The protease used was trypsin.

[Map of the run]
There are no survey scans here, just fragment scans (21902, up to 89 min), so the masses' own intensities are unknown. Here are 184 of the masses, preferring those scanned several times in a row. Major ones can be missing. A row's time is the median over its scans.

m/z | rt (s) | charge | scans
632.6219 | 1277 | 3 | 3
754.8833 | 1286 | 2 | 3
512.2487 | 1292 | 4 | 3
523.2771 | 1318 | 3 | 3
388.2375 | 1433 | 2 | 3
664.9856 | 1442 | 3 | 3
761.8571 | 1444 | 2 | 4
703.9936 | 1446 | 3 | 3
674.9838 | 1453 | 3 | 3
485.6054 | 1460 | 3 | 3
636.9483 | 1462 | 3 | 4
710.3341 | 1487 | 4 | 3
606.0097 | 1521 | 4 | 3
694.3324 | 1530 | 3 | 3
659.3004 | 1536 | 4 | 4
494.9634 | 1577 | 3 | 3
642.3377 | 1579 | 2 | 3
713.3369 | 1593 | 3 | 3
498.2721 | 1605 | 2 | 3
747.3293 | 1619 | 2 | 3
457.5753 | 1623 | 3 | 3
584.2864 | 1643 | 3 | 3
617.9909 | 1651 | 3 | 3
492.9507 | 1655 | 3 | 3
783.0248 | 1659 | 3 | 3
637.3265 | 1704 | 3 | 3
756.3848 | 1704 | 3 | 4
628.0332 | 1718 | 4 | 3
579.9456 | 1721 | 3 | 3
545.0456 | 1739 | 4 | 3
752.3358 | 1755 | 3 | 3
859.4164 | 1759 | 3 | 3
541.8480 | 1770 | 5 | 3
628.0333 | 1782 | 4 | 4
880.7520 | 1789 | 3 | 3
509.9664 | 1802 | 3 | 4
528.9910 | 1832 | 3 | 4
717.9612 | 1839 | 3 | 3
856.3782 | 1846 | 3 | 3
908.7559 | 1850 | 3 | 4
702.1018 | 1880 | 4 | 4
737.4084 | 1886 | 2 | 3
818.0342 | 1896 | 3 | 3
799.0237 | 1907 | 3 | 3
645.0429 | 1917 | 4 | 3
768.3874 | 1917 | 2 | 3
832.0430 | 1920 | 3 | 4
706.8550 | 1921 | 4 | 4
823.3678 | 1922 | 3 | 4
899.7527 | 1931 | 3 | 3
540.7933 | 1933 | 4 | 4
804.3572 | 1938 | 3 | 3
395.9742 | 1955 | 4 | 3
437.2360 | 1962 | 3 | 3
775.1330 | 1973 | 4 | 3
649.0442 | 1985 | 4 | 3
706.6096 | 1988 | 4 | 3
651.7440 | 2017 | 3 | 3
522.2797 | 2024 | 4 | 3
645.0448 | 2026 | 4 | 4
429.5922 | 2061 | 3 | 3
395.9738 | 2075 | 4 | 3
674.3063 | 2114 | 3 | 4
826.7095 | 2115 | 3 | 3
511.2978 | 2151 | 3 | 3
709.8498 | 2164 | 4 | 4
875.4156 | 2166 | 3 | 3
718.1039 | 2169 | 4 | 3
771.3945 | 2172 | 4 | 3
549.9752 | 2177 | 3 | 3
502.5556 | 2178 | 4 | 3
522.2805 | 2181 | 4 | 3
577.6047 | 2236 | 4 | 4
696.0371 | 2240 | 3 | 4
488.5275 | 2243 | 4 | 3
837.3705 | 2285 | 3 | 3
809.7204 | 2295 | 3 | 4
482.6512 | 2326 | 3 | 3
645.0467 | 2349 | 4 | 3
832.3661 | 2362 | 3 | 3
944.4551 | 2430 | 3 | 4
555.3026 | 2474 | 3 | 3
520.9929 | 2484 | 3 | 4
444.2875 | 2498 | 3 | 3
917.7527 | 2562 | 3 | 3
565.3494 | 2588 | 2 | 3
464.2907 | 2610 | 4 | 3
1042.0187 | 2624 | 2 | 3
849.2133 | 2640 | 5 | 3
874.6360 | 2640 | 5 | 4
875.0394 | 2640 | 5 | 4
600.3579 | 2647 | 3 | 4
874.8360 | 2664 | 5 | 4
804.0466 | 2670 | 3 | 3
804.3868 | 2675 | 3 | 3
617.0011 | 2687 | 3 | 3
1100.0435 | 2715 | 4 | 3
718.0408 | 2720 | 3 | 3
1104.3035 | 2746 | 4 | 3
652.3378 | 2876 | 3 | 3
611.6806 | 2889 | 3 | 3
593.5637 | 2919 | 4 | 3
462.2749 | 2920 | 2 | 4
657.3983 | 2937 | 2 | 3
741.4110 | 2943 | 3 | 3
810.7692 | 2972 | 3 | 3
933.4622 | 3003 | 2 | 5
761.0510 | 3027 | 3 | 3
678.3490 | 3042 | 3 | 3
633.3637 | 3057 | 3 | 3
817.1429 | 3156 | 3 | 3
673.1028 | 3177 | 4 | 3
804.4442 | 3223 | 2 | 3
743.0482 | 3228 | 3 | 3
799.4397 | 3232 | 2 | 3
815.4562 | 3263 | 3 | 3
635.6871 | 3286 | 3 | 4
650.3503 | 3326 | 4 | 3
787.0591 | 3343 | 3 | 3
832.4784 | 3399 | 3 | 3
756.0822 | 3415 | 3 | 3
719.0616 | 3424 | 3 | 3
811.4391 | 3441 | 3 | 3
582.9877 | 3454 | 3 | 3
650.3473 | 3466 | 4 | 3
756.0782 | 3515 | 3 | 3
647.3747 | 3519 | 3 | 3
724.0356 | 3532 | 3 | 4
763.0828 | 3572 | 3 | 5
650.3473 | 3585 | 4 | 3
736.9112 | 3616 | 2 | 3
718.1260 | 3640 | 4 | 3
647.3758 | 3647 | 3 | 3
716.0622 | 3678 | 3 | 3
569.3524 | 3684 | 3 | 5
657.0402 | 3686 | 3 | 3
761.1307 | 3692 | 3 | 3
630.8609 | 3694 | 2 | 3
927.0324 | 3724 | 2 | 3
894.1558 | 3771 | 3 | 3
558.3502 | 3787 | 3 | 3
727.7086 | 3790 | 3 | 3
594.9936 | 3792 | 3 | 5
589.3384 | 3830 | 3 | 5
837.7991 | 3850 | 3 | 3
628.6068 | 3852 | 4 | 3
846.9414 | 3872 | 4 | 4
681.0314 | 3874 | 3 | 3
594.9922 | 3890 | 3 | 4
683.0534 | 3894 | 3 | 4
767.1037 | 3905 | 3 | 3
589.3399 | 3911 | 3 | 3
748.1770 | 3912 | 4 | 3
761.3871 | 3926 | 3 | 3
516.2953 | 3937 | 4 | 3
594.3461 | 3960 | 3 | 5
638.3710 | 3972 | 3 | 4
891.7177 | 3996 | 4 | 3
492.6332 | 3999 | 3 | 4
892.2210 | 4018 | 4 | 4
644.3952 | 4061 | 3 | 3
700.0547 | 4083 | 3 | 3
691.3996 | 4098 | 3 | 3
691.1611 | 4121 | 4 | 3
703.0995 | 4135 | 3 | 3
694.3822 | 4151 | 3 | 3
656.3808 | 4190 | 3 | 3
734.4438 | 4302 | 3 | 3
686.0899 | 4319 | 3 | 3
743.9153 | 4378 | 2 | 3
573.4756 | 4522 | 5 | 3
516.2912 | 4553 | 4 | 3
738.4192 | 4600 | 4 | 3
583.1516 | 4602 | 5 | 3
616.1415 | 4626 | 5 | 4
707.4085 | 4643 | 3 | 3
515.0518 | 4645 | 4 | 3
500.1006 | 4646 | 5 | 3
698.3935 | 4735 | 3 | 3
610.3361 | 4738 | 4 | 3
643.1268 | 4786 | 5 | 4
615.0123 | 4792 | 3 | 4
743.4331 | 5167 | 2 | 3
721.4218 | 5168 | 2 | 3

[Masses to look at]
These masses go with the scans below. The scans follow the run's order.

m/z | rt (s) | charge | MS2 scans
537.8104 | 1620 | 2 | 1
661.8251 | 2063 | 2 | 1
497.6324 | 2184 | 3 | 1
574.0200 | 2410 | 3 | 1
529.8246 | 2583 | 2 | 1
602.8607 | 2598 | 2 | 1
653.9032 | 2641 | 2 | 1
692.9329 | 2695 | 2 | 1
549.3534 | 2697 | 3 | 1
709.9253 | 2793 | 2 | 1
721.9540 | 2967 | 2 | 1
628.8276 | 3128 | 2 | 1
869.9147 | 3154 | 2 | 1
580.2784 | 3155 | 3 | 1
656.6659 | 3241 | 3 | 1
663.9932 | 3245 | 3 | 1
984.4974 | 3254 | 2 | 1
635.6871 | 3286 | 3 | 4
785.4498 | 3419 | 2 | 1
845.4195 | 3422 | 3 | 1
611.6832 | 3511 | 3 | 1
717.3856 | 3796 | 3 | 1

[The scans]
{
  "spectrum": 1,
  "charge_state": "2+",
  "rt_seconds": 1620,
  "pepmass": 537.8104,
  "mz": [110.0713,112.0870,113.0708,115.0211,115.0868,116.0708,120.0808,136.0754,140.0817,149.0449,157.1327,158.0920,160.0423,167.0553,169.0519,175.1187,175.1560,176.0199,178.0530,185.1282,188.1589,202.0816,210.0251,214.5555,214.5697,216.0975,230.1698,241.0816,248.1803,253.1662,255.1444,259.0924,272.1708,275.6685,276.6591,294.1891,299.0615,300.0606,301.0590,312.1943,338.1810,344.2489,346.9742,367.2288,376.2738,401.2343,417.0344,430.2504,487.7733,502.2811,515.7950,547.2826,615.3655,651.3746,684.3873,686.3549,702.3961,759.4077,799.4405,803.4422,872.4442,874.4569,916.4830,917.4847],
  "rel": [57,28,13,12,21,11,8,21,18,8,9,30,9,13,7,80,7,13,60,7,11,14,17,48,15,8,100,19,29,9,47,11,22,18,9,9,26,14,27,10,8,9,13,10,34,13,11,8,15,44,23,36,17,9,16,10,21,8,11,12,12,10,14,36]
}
Marked peaks: Imm-R-NH3 (112.0870); y1-NH3 (158.0920); y1 (175.1187); cleaved tag (230.1698); y2-NH3 (255.1444); y2 (272.1708); b2 (401.2343); b3 (502.2811); b4 (615.3655); b5-H2O (684.3873); b5 (702.3961); b6 (803.4422)
What it could be:
- (+229.16)-GNTISTPR [0.99]

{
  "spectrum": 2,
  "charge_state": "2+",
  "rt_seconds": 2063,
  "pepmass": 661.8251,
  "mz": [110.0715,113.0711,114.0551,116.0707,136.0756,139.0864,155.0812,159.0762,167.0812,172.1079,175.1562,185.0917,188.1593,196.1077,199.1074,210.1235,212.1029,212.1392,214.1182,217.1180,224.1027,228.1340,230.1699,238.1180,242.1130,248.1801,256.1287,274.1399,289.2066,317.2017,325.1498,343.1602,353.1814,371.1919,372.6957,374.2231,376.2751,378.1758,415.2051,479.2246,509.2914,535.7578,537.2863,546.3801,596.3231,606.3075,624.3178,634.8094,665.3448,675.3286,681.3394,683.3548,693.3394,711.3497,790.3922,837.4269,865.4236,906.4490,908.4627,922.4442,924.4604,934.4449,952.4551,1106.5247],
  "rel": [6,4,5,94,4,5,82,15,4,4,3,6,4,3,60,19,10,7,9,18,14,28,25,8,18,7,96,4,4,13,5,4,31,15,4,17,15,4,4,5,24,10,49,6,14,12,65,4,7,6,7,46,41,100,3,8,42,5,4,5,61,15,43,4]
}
Marked peaks: y1 (116.0707); Imm-Y (136.0756); int(PG) (155.0812); int(GT) (159.0762); int(SP-H2O) (167.0812); int(SP) (185.0917); y2-H2O (199.1074); y2 (217.1180); int(SPG-H2O) (224.1027); cleaved tag (230.1699); int(SPG) (242.1130); y3-H2O (256.1287); y3 (274.1399); a1 (289.2066); b1 (317.2017); int(SPGT) (343.1602); y4-H2O (353.1814); y4 (371.1919); b2 (374.2231); a3 (509.2914); b3 (537.2863); a4 (596.3231); b4-H2O (606.3075); b4 (624.3178); a5 (683.3548); b5-H2O (693.3394); b5 (711.3497); b6-H2O (790.3922); a7 (837.4269); b7 (865.4236); a8 (924.4604); b8-H2O (934.4449); b8 (952.4551); b10 (1106.5247)
What it could be:
- (+229.16)-SGYSSPGSPGTP [0.99]

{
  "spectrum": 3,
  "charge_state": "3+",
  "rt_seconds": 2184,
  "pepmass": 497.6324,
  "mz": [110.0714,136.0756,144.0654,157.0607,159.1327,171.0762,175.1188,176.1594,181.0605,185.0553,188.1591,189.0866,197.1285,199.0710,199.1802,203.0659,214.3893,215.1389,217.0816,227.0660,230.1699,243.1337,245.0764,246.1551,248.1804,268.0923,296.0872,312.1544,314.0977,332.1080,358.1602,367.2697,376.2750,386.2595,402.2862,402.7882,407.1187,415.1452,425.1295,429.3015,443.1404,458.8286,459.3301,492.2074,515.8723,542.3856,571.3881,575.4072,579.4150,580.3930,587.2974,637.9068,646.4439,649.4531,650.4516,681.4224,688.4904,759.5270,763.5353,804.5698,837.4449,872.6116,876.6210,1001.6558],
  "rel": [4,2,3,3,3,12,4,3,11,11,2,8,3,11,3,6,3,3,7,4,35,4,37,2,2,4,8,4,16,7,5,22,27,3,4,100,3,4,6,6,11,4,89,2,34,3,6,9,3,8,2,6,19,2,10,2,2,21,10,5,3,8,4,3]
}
Marked peaks: int(SD-H2O) (185.0553); a2 (189.0866); b2-H2O (199.0710); int(SD) (203.0659); int(EL-CO) (215.1389); b2 (217.0816); int(DE-H2O) (227.0660); cleaved tag (230.1699); int(EL) (243.1337); int(DE) (245.0764); b3-H2O (314.0977); b3 (332.1080); int(DEL) (358.1602); y2++ (367.2697); y1 (376.2750); y3++ (402.7882); int(AK(+229.16)) (429.3015); b4-H2O (443.1404); y4++ (459.3301); y5++ (515.8723); int(IAK(+229.16)) (542.3856); y6-H2O++ (571.3881); y6++ (580.3930); y7++ (637.9068); y8++ (681.4224); y3 (804.5698)
What it could be:
- ESDELIAK(+229.16)K(+229.16) [0.99]

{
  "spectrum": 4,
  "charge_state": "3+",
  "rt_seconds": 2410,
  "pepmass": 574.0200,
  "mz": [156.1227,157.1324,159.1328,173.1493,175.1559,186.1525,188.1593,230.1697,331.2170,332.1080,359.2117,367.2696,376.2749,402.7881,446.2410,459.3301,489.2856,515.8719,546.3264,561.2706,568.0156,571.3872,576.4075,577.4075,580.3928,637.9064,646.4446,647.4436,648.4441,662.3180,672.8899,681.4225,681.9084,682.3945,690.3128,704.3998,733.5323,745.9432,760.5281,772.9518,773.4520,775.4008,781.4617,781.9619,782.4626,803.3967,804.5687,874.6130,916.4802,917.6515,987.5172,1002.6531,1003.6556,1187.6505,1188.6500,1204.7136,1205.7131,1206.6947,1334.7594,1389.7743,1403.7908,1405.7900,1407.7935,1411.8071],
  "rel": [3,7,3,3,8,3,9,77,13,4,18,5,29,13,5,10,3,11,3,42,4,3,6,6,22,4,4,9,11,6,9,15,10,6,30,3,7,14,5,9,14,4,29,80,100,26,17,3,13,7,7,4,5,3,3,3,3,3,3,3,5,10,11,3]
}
Against scan 3, this peptide measures about 229.16 Da heavier. The peaks in common include scan 3's y2++, y3, y3++, y4++, y5++, y6++, y7++ and y8++. Shifted by that mass: scan 3's b2 to 446.2410, b3 to 561.2706.
Marked peaks: cleaved tag (230.1697); a1 (331.2170); int(SDE) (332.1080); b1 (359.2117); y2++ (367.2696); y1 (376.2749); y3++ (402.7881); b2 (446.2410); y4++ (459.3301); y5++ (515.8719); b3 (561.2706); prec-H2O+++ (568.0156); y6-H2O++ (571.3872); y6++ (580.3928); y7++ (637.9064); a4 (662.3180); b8++ (672.8899); y8++ (681.4225); b4 (690.3128); y2 (733.5323); a5 (775.4008); b5 (803.3967); y3 (804.5687); b6 (916.4802); y4 (917.6515); b7 (987.5172)
What it could be:
- (+229.16)-ESDELIAK(+229.16)K(+229.16) [0.99]

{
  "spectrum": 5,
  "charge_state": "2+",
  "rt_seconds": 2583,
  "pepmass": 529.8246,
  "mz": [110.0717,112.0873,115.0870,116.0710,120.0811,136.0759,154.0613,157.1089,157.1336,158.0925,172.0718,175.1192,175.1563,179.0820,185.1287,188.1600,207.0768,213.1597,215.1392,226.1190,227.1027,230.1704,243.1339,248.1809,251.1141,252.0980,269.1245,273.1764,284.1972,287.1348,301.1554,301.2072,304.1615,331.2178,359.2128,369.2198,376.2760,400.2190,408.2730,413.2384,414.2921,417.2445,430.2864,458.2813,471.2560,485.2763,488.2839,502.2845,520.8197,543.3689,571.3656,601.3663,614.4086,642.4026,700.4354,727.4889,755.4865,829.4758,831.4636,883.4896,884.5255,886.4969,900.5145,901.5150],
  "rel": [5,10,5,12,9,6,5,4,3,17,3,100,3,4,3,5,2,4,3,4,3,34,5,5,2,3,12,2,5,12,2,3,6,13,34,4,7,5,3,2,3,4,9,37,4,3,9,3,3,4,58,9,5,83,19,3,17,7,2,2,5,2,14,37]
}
Marked peaks: Imm-R-NH3 (112.0873); y1-H2O (157.1089); int(LA-CO) (157.1336); y1-NH3 (158.0925); y1 (175.1192); int(LA) (185.1287); int(VL) (213.1597); int(IE-CO) (215.1392); cleaved tag (230.1704); int(IE) (243.1339); int(VLA) (284.1972); y2-NH3 (287.1348); y2 (304.1615); a1 (331.2178); b1 (359.2128); y3-NH3 (400.2190); y3 (417.2445); a2 (430.2864); b2 (458.2813); y4-NH3 (471.2560); y4 (488.2839); prec-H2O++ (520.8197); a3 (543.3689); b3 (571.3656); y5 (601.3663); a4 (614.4086); b4 (642.4026); y6 (700.4354); a5 (727.4889); b5 (755.4865); b6 (884.5255)
What it could be:
- (+229.16)-EVLAIER [0.98]

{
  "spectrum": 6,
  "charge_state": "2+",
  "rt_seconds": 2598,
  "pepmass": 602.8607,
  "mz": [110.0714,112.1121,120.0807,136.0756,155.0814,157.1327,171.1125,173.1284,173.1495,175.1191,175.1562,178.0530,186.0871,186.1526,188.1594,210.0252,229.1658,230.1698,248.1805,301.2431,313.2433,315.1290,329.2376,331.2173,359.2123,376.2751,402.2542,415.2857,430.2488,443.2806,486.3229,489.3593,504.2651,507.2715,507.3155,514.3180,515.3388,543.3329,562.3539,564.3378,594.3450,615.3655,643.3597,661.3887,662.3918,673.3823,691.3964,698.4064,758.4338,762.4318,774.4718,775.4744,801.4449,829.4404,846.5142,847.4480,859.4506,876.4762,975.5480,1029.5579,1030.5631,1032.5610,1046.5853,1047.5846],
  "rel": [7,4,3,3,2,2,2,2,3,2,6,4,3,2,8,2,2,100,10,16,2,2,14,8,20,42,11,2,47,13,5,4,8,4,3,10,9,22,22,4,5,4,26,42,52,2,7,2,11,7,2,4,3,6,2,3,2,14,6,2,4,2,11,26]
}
Marked peaks: cleaved tag (230.1698); a1 (331.2173); b1 (359.2123); y1 (376.2751); a2 (402.2542); b2 (430.2488); y2 (507.3155); a3 (515.3388); b3 (543.3329); y3 (564.3378); y4 (661.3887); y4 isotope (662.3918); y5 (774.4718); y5 isotope (775.4744)
What it could be:
- (+229.16)-EAIPGMK(+229.16) isolated at M+1 [0.90]

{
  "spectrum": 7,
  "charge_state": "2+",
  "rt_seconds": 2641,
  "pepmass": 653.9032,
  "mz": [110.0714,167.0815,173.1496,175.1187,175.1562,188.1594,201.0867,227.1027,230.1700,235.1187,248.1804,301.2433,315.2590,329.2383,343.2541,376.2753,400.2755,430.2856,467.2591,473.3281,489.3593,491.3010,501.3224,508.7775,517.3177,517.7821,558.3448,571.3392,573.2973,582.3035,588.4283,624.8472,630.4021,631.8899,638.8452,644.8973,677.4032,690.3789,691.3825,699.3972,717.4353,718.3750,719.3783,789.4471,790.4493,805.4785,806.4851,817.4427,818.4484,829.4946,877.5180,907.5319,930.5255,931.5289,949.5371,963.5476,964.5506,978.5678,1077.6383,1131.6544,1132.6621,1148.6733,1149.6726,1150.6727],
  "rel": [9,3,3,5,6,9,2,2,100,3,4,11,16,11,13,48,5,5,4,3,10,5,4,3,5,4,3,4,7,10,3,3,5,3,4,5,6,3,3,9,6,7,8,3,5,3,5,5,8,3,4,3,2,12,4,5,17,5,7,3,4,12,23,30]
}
Marked peaks: cleaved tag (230.1700); a1 (315.2590); b1 (343.2541); y1 (376.2753); b2 (400.2755); a3 (473.3281); y2 (489.3593); b3 (501.3224); b4 (558.3448); y3 (588.4283); a5 (690.3789); a5 isotope (691.3825); b5 (718.3750); b5 isotope (719.3783); a6 (789.4471); a6 isotope (790.4493); y5 (805.4785); b6 (817.4427); b6 isotope (818.4484); b7 (930.5255); y7 (963.5476); y7 isotope (964.5506)
What it could be:
- (+229.16)-IGTGC(+57.02)VIK(+229.16) isolated at M+1 [0.90]
Probable co-eluting peptide: (+229.16)-VTATITDK(+229.16), charge 2, m/z 653.90; its peaks: b2 (430.2856); y2 (491.3010); y5 (806.4851); y6 (877.5180); b7 (931.5289); y7 (978.5678)

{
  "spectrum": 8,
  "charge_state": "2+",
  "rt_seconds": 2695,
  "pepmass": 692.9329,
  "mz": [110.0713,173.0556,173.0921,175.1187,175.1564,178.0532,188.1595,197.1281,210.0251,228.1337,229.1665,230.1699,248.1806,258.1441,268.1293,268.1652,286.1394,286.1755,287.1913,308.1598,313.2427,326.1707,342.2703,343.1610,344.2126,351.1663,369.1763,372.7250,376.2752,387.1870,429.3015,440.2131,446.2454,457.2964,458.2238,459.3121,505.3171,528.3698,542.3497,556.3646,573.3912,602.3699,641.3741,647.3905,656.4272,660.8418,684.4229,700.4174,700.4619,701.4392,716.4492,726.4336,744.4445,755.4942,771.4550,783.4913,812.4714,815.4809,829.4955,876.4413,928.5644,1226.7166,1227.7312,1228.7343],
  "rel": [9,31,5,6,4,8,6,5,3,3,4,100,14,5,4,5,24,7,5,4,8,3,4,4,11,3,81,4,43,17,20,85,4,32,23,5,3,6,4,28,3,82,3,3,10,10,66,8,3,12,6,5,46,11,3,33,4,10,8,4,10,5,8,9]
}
Marked peaks: cleaved tag (230.1699); b1 (287.1913); int(VPE-H2O) (308.1598); int(VPE) (326.1707); b2 (344.2126); y1 (376.2752); a3 (429.3015); b3 (457.2964); y2 (505.3171); a4 (528.3698); b4 (556.3646); y3 (602.3699); a5 (656.4272); b5 (684.4229); y4 (701.4392); a6 (755.4942); b6 (783.4913); y5-NH3 (812.4714); y5 (829.4955); y6 (928.5644)
What it could be:
- (+229.16)-GGLVQVPEK(+229.16) [0.99]

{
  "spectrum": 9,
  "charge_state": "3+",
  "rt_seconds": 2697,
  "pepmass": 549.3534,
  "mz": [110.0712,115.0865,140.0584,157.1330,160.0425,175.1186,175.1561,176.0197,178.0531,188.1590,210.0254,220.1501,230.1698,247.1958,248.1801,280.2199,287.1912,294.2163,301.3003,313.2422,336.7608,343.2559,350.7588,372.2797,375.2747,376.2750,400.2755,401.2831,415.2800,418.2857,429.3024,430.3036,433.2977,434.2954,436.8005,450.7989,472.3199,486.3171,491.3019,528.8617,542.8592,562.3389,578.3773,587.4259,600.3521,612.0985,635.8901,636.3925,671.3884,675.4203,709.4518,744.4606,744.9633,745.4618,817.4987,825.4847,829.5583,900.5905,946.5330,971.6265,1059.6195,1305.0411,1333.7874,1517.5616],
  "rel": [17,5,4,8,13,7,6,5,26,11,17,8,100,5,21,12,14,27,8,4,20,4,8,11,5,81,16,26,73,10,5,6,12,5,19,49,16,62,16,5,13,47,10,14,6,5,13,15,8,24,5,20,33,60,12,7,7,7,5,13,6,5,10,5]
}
Marked peaks: cleaved tag (230.1698); b1++ (294.2163); b2++ (350.7588); y1 (376.2750); b3++ (415.2800); b4++ (450.7989); b5++ (486.3171); y2 (491.3019); b6++ (542.8592); y3 (562.3389); b7++ (578.3773); b1 (587.4259); b8++ (635.8901); b8++ isotope (636.3925); y4 (675.4203); y6 (817.4987); b3 (829.5583); b4 (900.5905); y7 (946.5330); b5 (971.6265); y8 (1059.6195)
What it could be:
- (+229.16)-K(+229.16)IEAALADK(+229.16) [0.99]

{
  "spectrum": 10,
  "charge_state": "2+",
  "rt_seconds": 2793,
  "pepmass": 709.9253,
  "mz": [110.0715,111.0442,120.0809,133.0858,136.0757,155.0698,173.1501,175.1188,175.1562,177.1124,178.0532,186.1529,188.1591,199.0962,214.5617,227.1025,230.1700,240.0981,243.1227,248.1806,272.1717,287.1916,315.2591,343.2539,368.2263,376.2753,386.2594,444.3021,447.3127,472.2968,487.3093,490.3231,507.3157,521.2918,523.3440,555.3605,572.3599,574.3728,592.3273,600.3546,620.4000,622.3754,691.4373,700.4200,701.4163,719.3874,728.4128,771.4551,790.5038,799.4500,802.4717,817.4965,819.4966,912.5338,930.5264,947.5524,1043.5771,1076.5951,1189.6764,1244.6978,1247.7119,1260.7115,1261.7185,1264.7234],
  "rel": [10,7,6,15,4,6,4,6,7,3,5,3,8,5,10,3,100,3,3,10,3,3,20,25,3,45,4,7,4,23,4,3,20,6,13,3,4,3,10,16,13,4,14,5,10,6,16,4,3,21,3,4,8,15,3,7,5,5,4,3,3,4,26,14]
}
Marked peaks: cleaved tag (230.1700); a1 (315.2591); b1 (343.2539); y1 (376.2753); a2 (444.3021); b2 (472.2968); y2 (507.3157); a3 (572.3599); b3 (600.3546); y3 (620.4000); y4 (691.4373); a4 (700.4200); prec-NH3++ (701.4163); b4 (728.4128); a5 (771.4551); b5 (799.4500); y5-NH3 (802.4717); y5 (819.4966); b6 (912.5338); y6-NH3 (930.5264); y6 (947.5524); b7 (1043.5771); y7 (1076.5951)
What it could be:
- (+229.16)-LEQQALMK(+229.16) [0.99]

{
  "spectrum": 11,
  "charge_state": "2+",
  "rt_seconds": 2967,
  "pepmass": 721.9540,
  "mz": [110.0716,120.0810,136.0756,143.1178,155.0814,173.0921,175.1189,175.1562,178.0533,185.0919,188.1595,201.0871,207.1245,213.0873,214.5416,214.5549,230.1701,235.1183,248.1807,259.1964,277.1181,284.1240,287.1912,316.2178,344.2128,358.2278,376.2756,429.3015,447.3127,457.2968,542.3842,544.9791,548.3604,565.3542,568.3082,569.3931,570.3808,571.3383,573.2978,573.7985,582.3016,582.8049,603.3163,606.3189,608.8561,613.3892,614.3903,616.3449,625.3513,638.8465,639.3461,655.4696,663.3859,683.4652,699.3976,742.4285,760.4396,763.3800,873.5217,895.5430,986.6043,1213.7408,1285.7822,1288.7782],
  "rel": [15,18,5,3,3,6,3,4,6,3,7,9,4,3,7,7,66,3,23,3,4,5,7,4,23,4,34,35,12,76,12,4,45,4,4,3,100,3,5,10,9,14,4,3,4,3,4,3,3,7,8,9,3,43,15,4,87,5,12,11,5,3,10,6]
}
Marked peaks: no ion series assigned
What it could be: not identified

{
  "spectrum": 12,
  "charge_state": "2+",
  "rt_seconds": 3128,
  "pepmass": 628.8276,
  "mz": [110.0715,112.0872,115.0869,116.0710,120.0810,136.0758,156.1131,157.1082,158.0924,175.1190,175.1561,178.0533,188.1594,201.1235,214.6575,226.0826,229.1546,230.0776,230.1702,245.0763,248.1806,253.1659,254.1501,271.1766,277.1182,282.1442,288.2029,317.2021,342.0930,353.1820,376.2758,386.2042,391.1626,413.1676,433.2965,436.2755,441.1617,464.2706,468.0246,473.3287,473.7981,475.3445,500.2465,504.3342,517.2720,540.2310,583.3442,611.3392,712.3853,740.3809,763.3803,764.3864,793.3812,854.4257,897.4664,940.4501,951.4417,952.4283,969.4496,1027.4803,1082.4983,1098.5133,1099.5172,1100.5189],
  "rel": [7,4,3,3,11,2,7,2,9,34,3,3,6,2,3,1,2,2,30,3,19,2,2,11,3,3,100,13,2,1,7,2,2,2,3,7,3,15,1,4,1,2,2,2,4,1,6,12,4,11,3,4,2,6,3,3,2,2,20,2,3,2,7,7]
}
Marked peaks: Imm-R-NH3 (112.0872); Imm-F (120.0810); y1-H2O (157.1082); y1-NH3 (158.0924); y1 (175.1190); int(ND) (230.0776); cleaved tag (230.1702); y2-NH3 (271.1766); int(FE) (277.1182); y2 (288.2029); b1 (317.2021); y3-NH3 (386.2042); int(FEN) (391.1626); a2 (436.2755); b2 (464.2706); y4-NH3 (500.2465); y4 (517.2720); a3 (583.3442); b3 (611.3392); a4 (712.3853); b4 (740.3809); y6 (793.3812); b5 (854.4257); y7 (940.4501); b6-H2O (951.4417); b6-NH3 (952.4283); b6 (969.4496)
What it could be:
- (+229.16)-SFFENDLR [0.99]

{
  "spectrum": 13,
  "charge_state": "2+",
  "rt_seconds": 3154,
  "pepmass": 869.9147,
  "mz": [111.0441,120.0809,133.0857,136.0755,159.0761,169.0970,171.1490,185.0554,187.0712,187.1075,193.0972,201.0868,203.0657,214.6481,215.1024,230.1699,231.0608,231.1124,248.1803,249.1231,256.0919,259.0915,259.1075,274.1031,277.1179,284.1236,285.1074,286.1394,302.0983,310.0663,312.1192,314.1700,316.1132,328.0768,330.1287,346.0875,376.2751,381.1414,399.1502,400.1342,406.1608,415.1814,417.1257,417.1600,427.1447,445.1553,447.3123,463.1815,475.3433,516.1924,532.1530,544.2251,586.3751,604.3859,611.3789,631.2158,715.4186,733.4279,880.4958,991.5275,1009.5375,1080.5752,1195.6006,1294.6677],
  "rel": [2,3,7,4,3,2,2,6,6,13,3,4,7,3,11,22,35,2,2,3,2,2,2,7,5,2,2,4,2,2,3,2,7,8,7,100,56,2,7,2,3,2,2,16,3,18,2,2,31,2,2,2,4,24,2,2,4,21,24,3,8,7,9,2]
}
Marked peaks: Imm-F (120.0809); int(DA-CO) (159.0761); int(DA) (187.0712); int(DV-CO) (187.1075); int(AE) (201.0868); a2 (203.0657); int(DV) (215.1024); cleaved tag (230.1699); b2 (231.0608); int(EF-CO) (249.1231); int(EE) (259.0915); int(EF-H2O) (259.1075); int(EF) (277.1179); int(VDA) (286.1394); int(DVV) (314.1700); int(DAE) (316.1132); b3-H2O (328.0768); int(DDV) (330.1287); b3 (346.0875); y1 (376.2751); int(EFE) (406.1608); int(VDAE) (415.1814); a4 (417.1600); b4-H2O (427.1447); b4 (445.1553); int(DAEF) (463.1815); y2 (475.3433); b5 (544.2251); y3-H2O (586.3751); y3 (604.3859); y4-H2O (715.4186); y4 (733.4279); y5 (880.4958); y6-H2O (991.5275); y6 (1009.5375); y7 (1080.5752); y8 (1195.6006); y9 (1294.6677)
What it could be:
- DDDVVDAEFEEVK(+229.16) [0.99]

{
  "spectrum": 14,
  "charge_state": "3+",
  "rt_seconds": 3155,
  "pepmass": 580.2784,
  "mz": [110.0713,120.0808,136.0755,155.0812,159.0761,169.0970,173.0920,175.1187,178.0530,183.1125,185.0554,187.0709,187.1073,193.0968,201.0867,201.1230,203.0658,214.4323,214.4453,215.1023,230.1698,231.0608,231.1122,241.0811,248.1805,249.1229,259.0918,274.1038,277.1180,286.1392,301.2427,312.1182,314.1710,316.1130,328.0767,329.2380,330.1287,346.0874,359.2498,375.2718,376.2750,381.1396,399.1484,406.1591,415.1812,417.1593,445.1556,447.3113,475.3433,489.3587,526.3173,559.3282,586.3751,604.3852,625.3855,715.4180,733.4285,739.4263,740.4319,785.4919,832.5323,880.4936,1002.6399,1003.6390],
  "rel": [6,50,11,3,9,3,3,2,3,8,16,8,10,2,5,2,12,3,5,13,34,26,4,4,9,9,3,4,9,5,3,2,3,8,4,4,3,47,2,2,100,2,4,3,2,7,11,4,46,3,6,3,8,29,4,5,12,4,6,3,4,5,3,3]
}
Same neutral mass as scan 13, in a different charge state and at about the same time. Recurring here: scan 13's b2, b3, b4, y1, y2, y3, y4 and y5.
Marked peaks: Imm-F (120.0808); int(DA-CO) (159.0761); int(AE-CO) (173.0920); int(DA) (187.0709); int(DV-CO) (187.1073); int(AE) (201.0867); a2 (203.0658); int(DV) (215.1023); cleaved tag (230.1698); b2 (231.0608); int(EE-H2O) (241.0811); int(EF-CO) (249.1229); int(EE) (259.0918); int(EF) (277.1180); int(VDA) (286.1392); int(DVV) (314.1710); int(DAE) (316.1130); b3-H2O (328.0767); int(DDV) (330.1287); b3 (346.0874); y1-NH3 (359.2498); y1 (376.2750); int(EFE) (406.1591); int(VDAE) (415.1812); a4 (417.1593); b4 (445.1556); y2 (475.3433); y3-H2O (586.3751); y3 (604.3852); y4-H2O (715.4180); y4 (733.4285); y5 (880.4936)
What it could be:
- DDDVVDAEFEEVK(+229.16) [0.99]

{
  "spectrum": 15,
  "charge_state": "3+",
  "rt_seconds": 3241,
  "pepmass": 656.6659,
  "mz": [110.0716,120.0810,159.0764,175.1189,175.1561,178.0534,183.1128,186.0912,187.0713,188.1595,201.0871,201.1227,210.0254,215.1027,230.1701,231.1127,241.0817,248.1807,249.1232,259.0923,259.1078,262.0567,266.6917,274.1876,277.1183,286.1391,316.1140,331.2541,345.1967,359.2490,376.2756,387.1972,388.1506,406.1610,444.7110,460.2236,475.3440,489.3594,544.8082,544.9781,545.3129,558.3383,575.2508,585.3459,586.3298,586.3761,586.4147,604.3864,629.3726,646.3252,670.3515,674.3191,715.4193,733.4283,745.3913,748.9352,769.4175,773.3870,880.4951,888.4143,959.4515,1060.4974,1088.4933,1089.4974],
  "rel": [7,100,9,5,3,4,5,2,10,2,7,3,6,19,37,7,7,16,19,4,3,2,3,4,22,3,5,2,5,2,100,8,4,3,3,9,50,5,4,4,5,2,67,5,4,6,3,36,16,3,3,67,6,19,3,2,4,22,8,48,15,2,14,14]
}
Against scan 13, this peptide measures about 229.16 Da heavier. Recurring here: that scan's y1, y2, y3, y4 and y5. Moved by the same mass: scan 13's b2 to 460.2236, b3 to 575.2508, b4 to 674.3191, b5 to 773.3870.
Marked peaks: Imm-F (120.0810); int(DA-CO) (159.0764); int(DA) (187.0713); int(AE) (201.0871); int(DV) (215.1027); cleaved tag (230.1701); int(EE-H2O) (241.0817); int(EF-CO) (249.1232); int(EE) (259.0923); int(EF-H2O) (259.1078); int(EF) (277.1183); int(VDA) (286.1391); int(DAE) (316.1140); b1 (345.1967); y1-NH3 (359.2490); y1 (376.2756); int(EFE-H2O) (388.1506); int(EFE) (406.1610); b2 (460.2236); y2 (475.3440); b3 (575.2508); y3-H2O (586.3761); y3 (604.3864); a4 (646.3252); b4 (674.3191); y4-H2O (715.4193); y4 (733.4283); a5 (745.3913); b5 (773.3870); y5 (880.4951); b6 (888.4143); b7 (959.4515); a8 (1060.4974); b8 (1088.4933); b8 isotope (1089.4974)
What it could be:
- (+229.16)-DDDVVDAEFEEVK(+229.16) [0.99]

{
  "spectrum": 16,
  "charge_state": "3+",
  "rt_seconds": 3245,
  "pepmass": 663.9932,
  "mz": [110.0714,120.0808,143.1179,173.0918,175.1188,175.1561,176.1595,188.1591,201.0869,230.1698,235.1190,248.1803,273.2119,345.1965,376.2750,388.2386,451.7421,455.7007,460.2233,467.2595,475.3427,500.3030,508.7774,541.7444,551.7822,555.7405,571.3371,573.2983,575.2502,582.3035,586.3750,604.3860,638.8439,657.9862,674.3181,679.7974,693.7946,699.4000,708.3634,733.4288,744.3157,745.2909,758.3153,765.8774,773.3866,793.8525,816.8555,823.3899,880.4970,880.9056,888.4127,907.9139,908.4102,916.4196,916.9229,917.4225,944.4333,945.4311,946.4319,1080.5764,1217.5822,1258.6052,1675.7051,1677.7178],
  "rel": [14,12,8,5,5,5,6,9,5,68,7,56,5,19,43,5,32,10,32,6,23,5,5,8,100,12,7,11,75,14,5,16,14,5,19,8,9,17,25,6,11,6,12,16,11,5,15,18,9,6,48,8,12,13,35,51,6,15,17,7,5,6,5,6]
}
Compared with scan 15, this peptide measures about 21.98 Da heavier. Recurring here: that scan's b2, b3, b4, b5, b6, y1, y2 and y3.
Marked peaks: Imm-F (120.0808); int(AE-CO) (173.0918); int(AE) (201.0869); cleaved tag (230.1698); b1 (345.1965); y1 (376.2750); y5++ (451.7421); b2 (460.2233); y2 (475.3427); y7++ (551.7822); b3 (575.2502); y3-H2O (586.3750); y3 (604.3860); prec-H2O+++ (657.9862); b4 (674.3181); y10++ (708.3634); y11++ (765.8774); b5 (773.3866); y12++ (823.3899); b6 (888.4127); y8 (1217.5822)
What it could be:
- (+229.16)-DDDVVDAEFEEVK(+229.16) plus a sodium ion in place of a proton (+21.982 Da), site not determined [0.90]

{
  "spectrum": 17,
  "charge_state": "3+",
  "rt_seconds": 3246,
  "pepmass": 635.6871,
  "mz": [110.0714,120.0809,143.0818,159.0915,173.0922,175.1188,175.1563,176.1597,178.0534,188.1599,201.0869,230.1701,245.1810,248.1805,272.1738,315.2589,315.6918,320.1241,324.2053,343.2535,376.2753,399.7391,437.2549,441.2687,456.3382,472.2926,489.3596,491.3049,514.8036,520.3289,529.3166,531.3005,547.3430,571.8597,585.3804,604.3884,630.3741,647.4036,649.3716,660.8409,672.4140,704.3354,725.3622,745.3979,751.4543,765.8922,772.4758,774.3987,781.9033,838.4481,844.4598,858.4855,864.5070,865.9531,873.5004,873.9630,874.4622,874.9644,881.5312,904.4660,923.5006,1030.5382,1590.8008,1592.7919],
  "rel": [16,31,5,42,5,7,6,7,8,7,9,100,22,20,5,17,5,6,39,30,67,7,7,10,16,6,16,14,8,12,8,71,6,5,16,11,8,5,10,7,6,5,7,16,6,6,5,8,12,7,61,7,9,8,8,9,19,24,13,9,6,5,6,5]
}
Marked peaks: Imm-W (159.0915); cleaved tag (230.1701); a1 (315.2589); y3-NH3++ (315.6918); y3++ (324.2053); b1 (343.2535); y1 (376.2753); b2 (456.3382); y2 (491.3049); y6++ (531.3005); b3 (585.3804); y3-NH3 (630.3741); y3 (647.4036); y9++ (660.8409); b4 (672.4140); y10++ (725.3622); y4-NH3 (745.3979); y11++ (781.9033); b6 (844.4598); y5-NH3 (858.4855); b7 (1030.5382)
What it could be:
- (+229.16)-LIESGDWLDRDK(+229.16) [0.99]

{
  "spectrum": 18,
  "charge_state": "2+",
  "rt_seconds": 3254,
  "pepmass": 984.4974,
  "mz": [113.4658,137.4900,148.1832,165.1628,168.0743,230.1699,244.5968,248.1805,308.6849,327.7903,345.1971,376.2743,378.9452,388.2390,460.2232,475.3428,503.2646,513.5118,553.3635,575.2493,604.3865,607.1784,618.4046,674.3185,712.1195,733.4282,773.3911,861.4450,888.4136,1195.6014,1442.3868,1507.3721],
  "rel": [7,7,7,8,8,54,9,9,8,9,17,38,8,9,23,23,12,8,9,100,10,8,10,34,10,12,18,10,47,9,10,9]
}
Same neutral mass as scan 15, at another charge and at about the same time. Shared peaks include scan 15's b3, b4, b5, b6, y1, y2, y3 and y4.
Marked peaks: cleaved tag (230.1699); b1 (345.1971); y1 (376.2743); b2 (460.2232); y2 (475.3428); b3 (575.2493); y3 (604.3865); b4 (674.3185); y4 (733.4282); b5 (773.3911); b6 (888.4136); y8 (1195.6014)
What it could be:
- (+229.16)-DDDVVDAEFEEVK(+229.16) [0.99]

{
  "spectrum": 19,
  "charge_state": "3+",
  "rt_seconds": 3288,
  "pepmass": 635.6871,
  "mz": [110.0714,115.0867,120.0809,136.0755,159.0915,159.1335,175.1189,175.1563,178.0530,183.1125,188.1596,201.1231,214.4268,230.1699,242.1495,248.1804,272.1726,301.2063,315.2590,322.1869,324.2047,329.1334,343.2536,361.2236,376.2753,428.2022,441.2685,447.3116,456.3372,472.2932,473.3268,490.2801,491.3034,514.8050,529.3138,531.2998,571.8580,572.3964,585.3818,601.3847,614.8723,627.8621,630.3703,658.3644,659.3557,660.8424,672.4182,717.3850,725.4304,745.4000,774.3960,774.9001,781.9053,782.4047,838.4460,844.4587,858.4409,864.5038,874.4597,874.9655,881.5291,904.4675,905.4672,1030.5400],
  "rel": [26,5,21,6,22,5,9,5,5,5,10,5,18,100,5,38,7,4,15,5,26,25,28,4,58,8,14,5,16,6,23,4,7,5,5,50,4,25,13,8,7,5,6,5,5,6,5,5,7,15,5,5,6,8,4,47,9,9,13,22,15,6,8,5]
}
Same precursor as scan 17. The peaks in common include that scan's b6, b7, y1, y2, y3++, y6++, y9++ and y11++.
Marked peaks: Imm-W (159.0915); cleaved tag (230.1699); a1 (315.2590); y3++ (324.2047); b1 (343.2536); y1 (376.2753); b2 (456.3372); y2 (491.3034); y6++ (531.2998); b3 (585.3818); y3-NH3 (630.3703); y9++ (660.8424); b4 (672.4182); y4-NH3 (745.4000); y11++ (781.9053); y11++ isotope (782.4047); b6 (844.4587); b7 (1030.5400)
What it could be:
- (+229.16)-LIESGDWLDRDK(+229.16) [0.99]

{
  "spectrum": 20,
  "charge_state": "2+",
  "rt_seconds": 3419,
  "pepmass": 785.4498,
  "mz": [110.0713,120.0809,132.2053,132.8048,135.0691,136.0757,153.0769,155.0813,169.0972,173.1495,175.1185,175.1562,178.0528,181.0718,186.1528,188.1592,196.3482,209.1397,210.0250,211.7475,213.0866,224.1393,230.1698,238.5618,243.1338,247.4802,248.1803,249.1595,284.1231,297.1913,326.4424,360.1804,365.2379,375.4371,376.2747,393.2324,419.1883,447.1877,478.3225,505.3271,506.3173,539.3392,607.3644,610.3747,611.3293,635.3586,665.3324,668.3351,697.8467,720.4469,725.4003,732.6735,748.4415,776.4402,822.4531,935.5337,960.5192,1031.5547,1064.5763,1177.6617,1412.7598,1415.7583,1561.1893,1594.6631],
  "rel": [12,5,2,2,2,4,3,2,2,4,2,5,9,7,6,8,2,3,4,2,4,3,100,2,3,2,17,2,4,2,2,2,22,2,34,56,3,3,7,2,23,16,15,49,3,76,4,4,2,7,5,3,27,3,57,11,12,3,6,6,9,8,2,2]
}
Marked peaks: Imm-Y (136.0757); int(PD) (213.0866); cleaved tag (230.1698); int(IE) (243.1338); int(PDA) (284.1231); a1 (365.2379); y1 (376.2747); b1 (393.2324); int(PDAY) (447.1877); a2 (478.3225); b2 (506.3173); y2 (539.3392); a3 (607.3644); y3 (610.3747); b3 (635.3586); a4 (720.4469); y4 (725.4003); b4 (748.4415); prec-H2O++ (776.4402); y5 (822.4531); y6 (935.5337); b6 (960.5192); b7 (1031.5547); y7 (1064.5763); y8 (1177.6617)
What it could be:
- (+229.16)-YIELPDAYK(+229.16) [0.99]

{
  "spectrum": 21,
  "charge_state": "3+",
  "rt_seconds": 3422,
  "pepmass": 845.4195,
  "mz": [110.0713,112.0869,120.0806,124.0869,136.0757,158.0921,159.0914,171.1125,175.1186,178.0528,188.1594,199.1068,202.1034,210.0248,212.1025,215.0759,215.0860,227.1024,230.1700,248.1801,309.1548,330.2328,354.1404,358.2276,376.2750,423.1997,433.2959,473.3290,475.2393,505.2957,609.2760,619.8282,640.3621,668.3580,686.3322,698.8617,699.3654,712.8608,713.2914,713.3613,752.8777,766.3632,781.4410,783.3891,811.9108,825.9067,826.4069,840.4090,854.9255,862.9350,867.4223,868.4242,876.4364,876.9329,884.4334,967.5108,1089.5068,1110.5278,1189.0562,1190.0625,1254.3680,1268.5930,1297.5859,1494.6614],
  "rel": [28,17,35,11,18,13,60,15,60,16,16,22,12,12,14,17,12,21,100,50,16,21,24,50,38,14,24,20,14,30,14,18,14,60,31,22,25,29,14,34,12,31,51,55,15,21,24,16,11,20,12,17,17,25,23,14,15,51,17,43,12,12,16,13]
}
Marked peaks: Imm-R-NH3 (112.0869); Imm-F (120.0806); Imm-Y (136.0757); y1-NH3 (158.0921); Imm-W (159.0914); int(TP-CO) (171.1125); y1 (175.1186); int(TP) (199.1068); int(PN) (212.1025); int(EP) (227.1024); cleaved tag (230.1700); int(PPN) (309.1548); a1 (330.2328); b1 (358.2276); int(PPNN) (423.1997); y3 (475.2393); b2 (505.2957); int(PPNNW) (609.2760); b7++ (619.8282); a3 (640.3621); b3 (668.3580); y5 (686.3322); b9++ (712.8608); b9++ isotope (713.3613); b10-NH3++ (752.8777); y6-NH3 (766.3632); b4 (781.4410); y6 (783.3891); b11++ (825.9067); b11++ isotope (826.4069); b12++ (876.4364); b12++ isotope (876.9329); y7 (884.4334); y9 (1110.5278)
What it could be:
- (+229.16)-QFYIWRDGEPETPPNNWR [0.99]

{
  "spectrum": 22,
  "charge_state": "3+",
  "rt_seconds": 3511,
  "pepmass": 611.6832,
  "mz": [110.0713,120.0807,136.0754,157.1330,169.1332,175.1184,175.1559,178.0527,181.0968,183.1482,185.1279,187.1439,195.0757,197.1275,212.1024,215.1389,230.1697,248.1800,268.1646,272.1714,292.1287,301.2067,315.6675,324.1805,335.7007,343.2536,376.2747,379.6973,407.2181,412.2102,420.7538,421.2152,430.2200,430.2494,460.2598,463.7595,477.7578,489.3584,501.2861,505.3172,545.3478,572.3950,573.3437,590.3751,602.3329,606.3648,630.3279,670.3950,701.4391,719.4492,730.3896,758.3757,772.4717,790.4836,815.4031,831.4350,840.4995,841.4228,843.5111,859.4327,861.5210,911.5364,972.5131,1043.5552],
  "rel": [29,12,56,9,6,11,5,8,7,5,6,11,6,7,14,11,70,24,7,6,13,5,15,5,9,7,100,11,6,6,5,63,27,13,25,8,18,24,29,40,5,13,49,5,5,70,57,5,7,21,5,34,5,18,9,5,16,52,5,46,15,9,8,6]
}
Marked peaks: int(LA-CO) (157.1330); int(LA) (185.1279); int(TL-CO) (187.1439); int(TL-H2O) (197.1275); int(TL) (215.1389); cleaved tag (230.1697); b1 (301.2067); y1 (376.2747); b2 (430.2494); b3 (501.2861); y2 (505.3172); a4 (602.3329); y3 (606.3648); b4 (630.3279); y4-H2O (701.4391); y4 (719.4492); y5-H2O (772.4717); y5 (790.4836); a6 (831.4350); b6-H2O (841.4228); y6-H2O (843.5111); b6 (859.4327); y6 (861.5210); b7 (972.5131); b8 (1043.5552)
What it could be:
- (+229.16)-AEAEQTLAALTEK(+229.16) [0.99]

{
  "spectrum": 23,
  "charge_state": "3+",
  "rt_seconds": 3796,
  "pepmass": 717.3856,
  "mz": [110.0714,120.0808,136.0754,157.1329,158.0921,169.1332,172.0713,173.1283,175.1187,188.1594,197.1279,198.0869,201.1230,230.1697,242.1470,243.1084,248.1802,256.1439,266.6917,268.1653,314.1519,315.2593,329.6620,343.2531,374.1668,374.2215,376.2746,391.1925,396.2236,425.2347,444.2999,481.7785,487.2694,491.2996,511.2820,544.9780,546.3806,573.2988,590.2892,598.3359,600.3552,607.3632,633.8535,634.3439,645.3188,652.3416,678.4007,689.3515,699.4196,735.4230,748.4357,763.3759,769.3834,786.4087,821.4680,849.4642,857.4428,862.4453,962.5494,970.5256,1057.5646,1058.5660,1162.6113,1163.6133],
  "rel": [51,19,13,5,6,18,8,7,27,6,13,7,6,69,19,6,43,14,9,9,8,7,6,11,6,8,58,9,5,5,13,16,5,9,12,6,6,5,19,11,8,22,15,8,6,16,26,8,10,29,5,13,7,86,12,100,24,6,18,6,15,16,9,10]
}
Marked peaks: Imm-Y (136.0754); y1-NH3 (158.0921); int(PV-CO) (169.1332); int(GN) (172.0713); int(SL-CO) (173.1283); y1 (175.1187); int(PV) (197.1279); int(SL) (201.1230); cleaved tag (230.1697); int(AGN) (243.1084); int(APV) (268.1653); a1 (315.2593); b1 (343.2531); y3-NH3 (374.1668); y3 (391.1925); int(PVAQ) (396.2236); b2 (444.2999); y5 (590.2892); b3 (607.3632); b4 (678.4007); y6 (689.3515); b5 (735.4230); y7-NH3 (769.3834); y7 (786.4087); a6 (821.4680); b6 (849.4642); y8 (857.4428); b7 (962.5494); y9 (970.5256); y10 (1057.5646); y10 isotope (1058.5660); b9-H2O (1162.6113); b9-H2O isotope (1163.6133)
What it could be:
- (+229.16)-LTYAGNLMSLAPVAQSER [0.99]

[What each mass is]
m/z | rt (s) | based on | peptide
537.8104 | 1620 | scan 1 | (+229.16)-GNTISTPR
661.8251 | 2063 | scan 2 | (+229.16)-SGYSSPGSPGTP
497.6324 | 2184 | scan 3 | ESDELIAK(+229.16)K(+229.16)
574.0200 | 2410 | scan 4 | (+229.16)-ESDELIAK(+229.16)K(+229.16)
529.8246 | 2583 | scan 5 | (+229.16)-EVLAIER
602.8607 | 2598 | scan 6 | (+229.16)-EAIPGMK(+229.16) isolated at M+1
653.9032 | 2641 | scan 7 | (+229.16)-IGTGC(+57.02)VIK(+229.16) isolated at M+1
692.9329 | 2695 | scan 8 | (+229.16)-GGLVQVPEK(+229.16)
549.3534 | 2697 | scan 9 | (+229.16)-K(+229.16)IEAALADK(+229.16)
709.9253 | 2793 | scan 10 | (+229.16)-LEQQALMK(+229.16)
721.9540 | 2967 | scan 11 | not assigned
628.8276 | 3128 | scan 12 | (+229.16)-SFFENDLR
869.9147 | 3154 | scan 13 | DDDVVDAEFEEVK(+229.16)
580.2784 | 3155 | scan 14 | DDDVVDAEFEEVK(+229.16)
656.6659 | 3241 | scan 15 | (+229.16)-DDDVVDAEFEEVK(+229.16)
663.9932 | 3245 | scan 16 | (+229.16)-DDDVVDAEFEEVK(+229.16) with a sodium ion in place of a proton (+21.982 Da); the site is not settled
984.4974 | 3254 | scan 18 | (+229.16)-DDDVVDAEFEEVK(+229.16)
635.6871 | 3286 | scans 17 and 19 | (+229.16)-LIESGDWLDRDK(+229.16)
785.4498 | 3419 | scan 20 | (+229.16)-YIELPDAYK(+229.16)
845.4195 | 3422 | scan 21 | (+229.16)-QFYIWRDGEPETPPNNWR
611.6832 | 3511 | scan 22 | (+229.16)-AEAEQTLAALTEK(+229.16)
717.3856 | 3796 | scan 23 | (+229.16)-LTYAGNLMSLAPVAQSER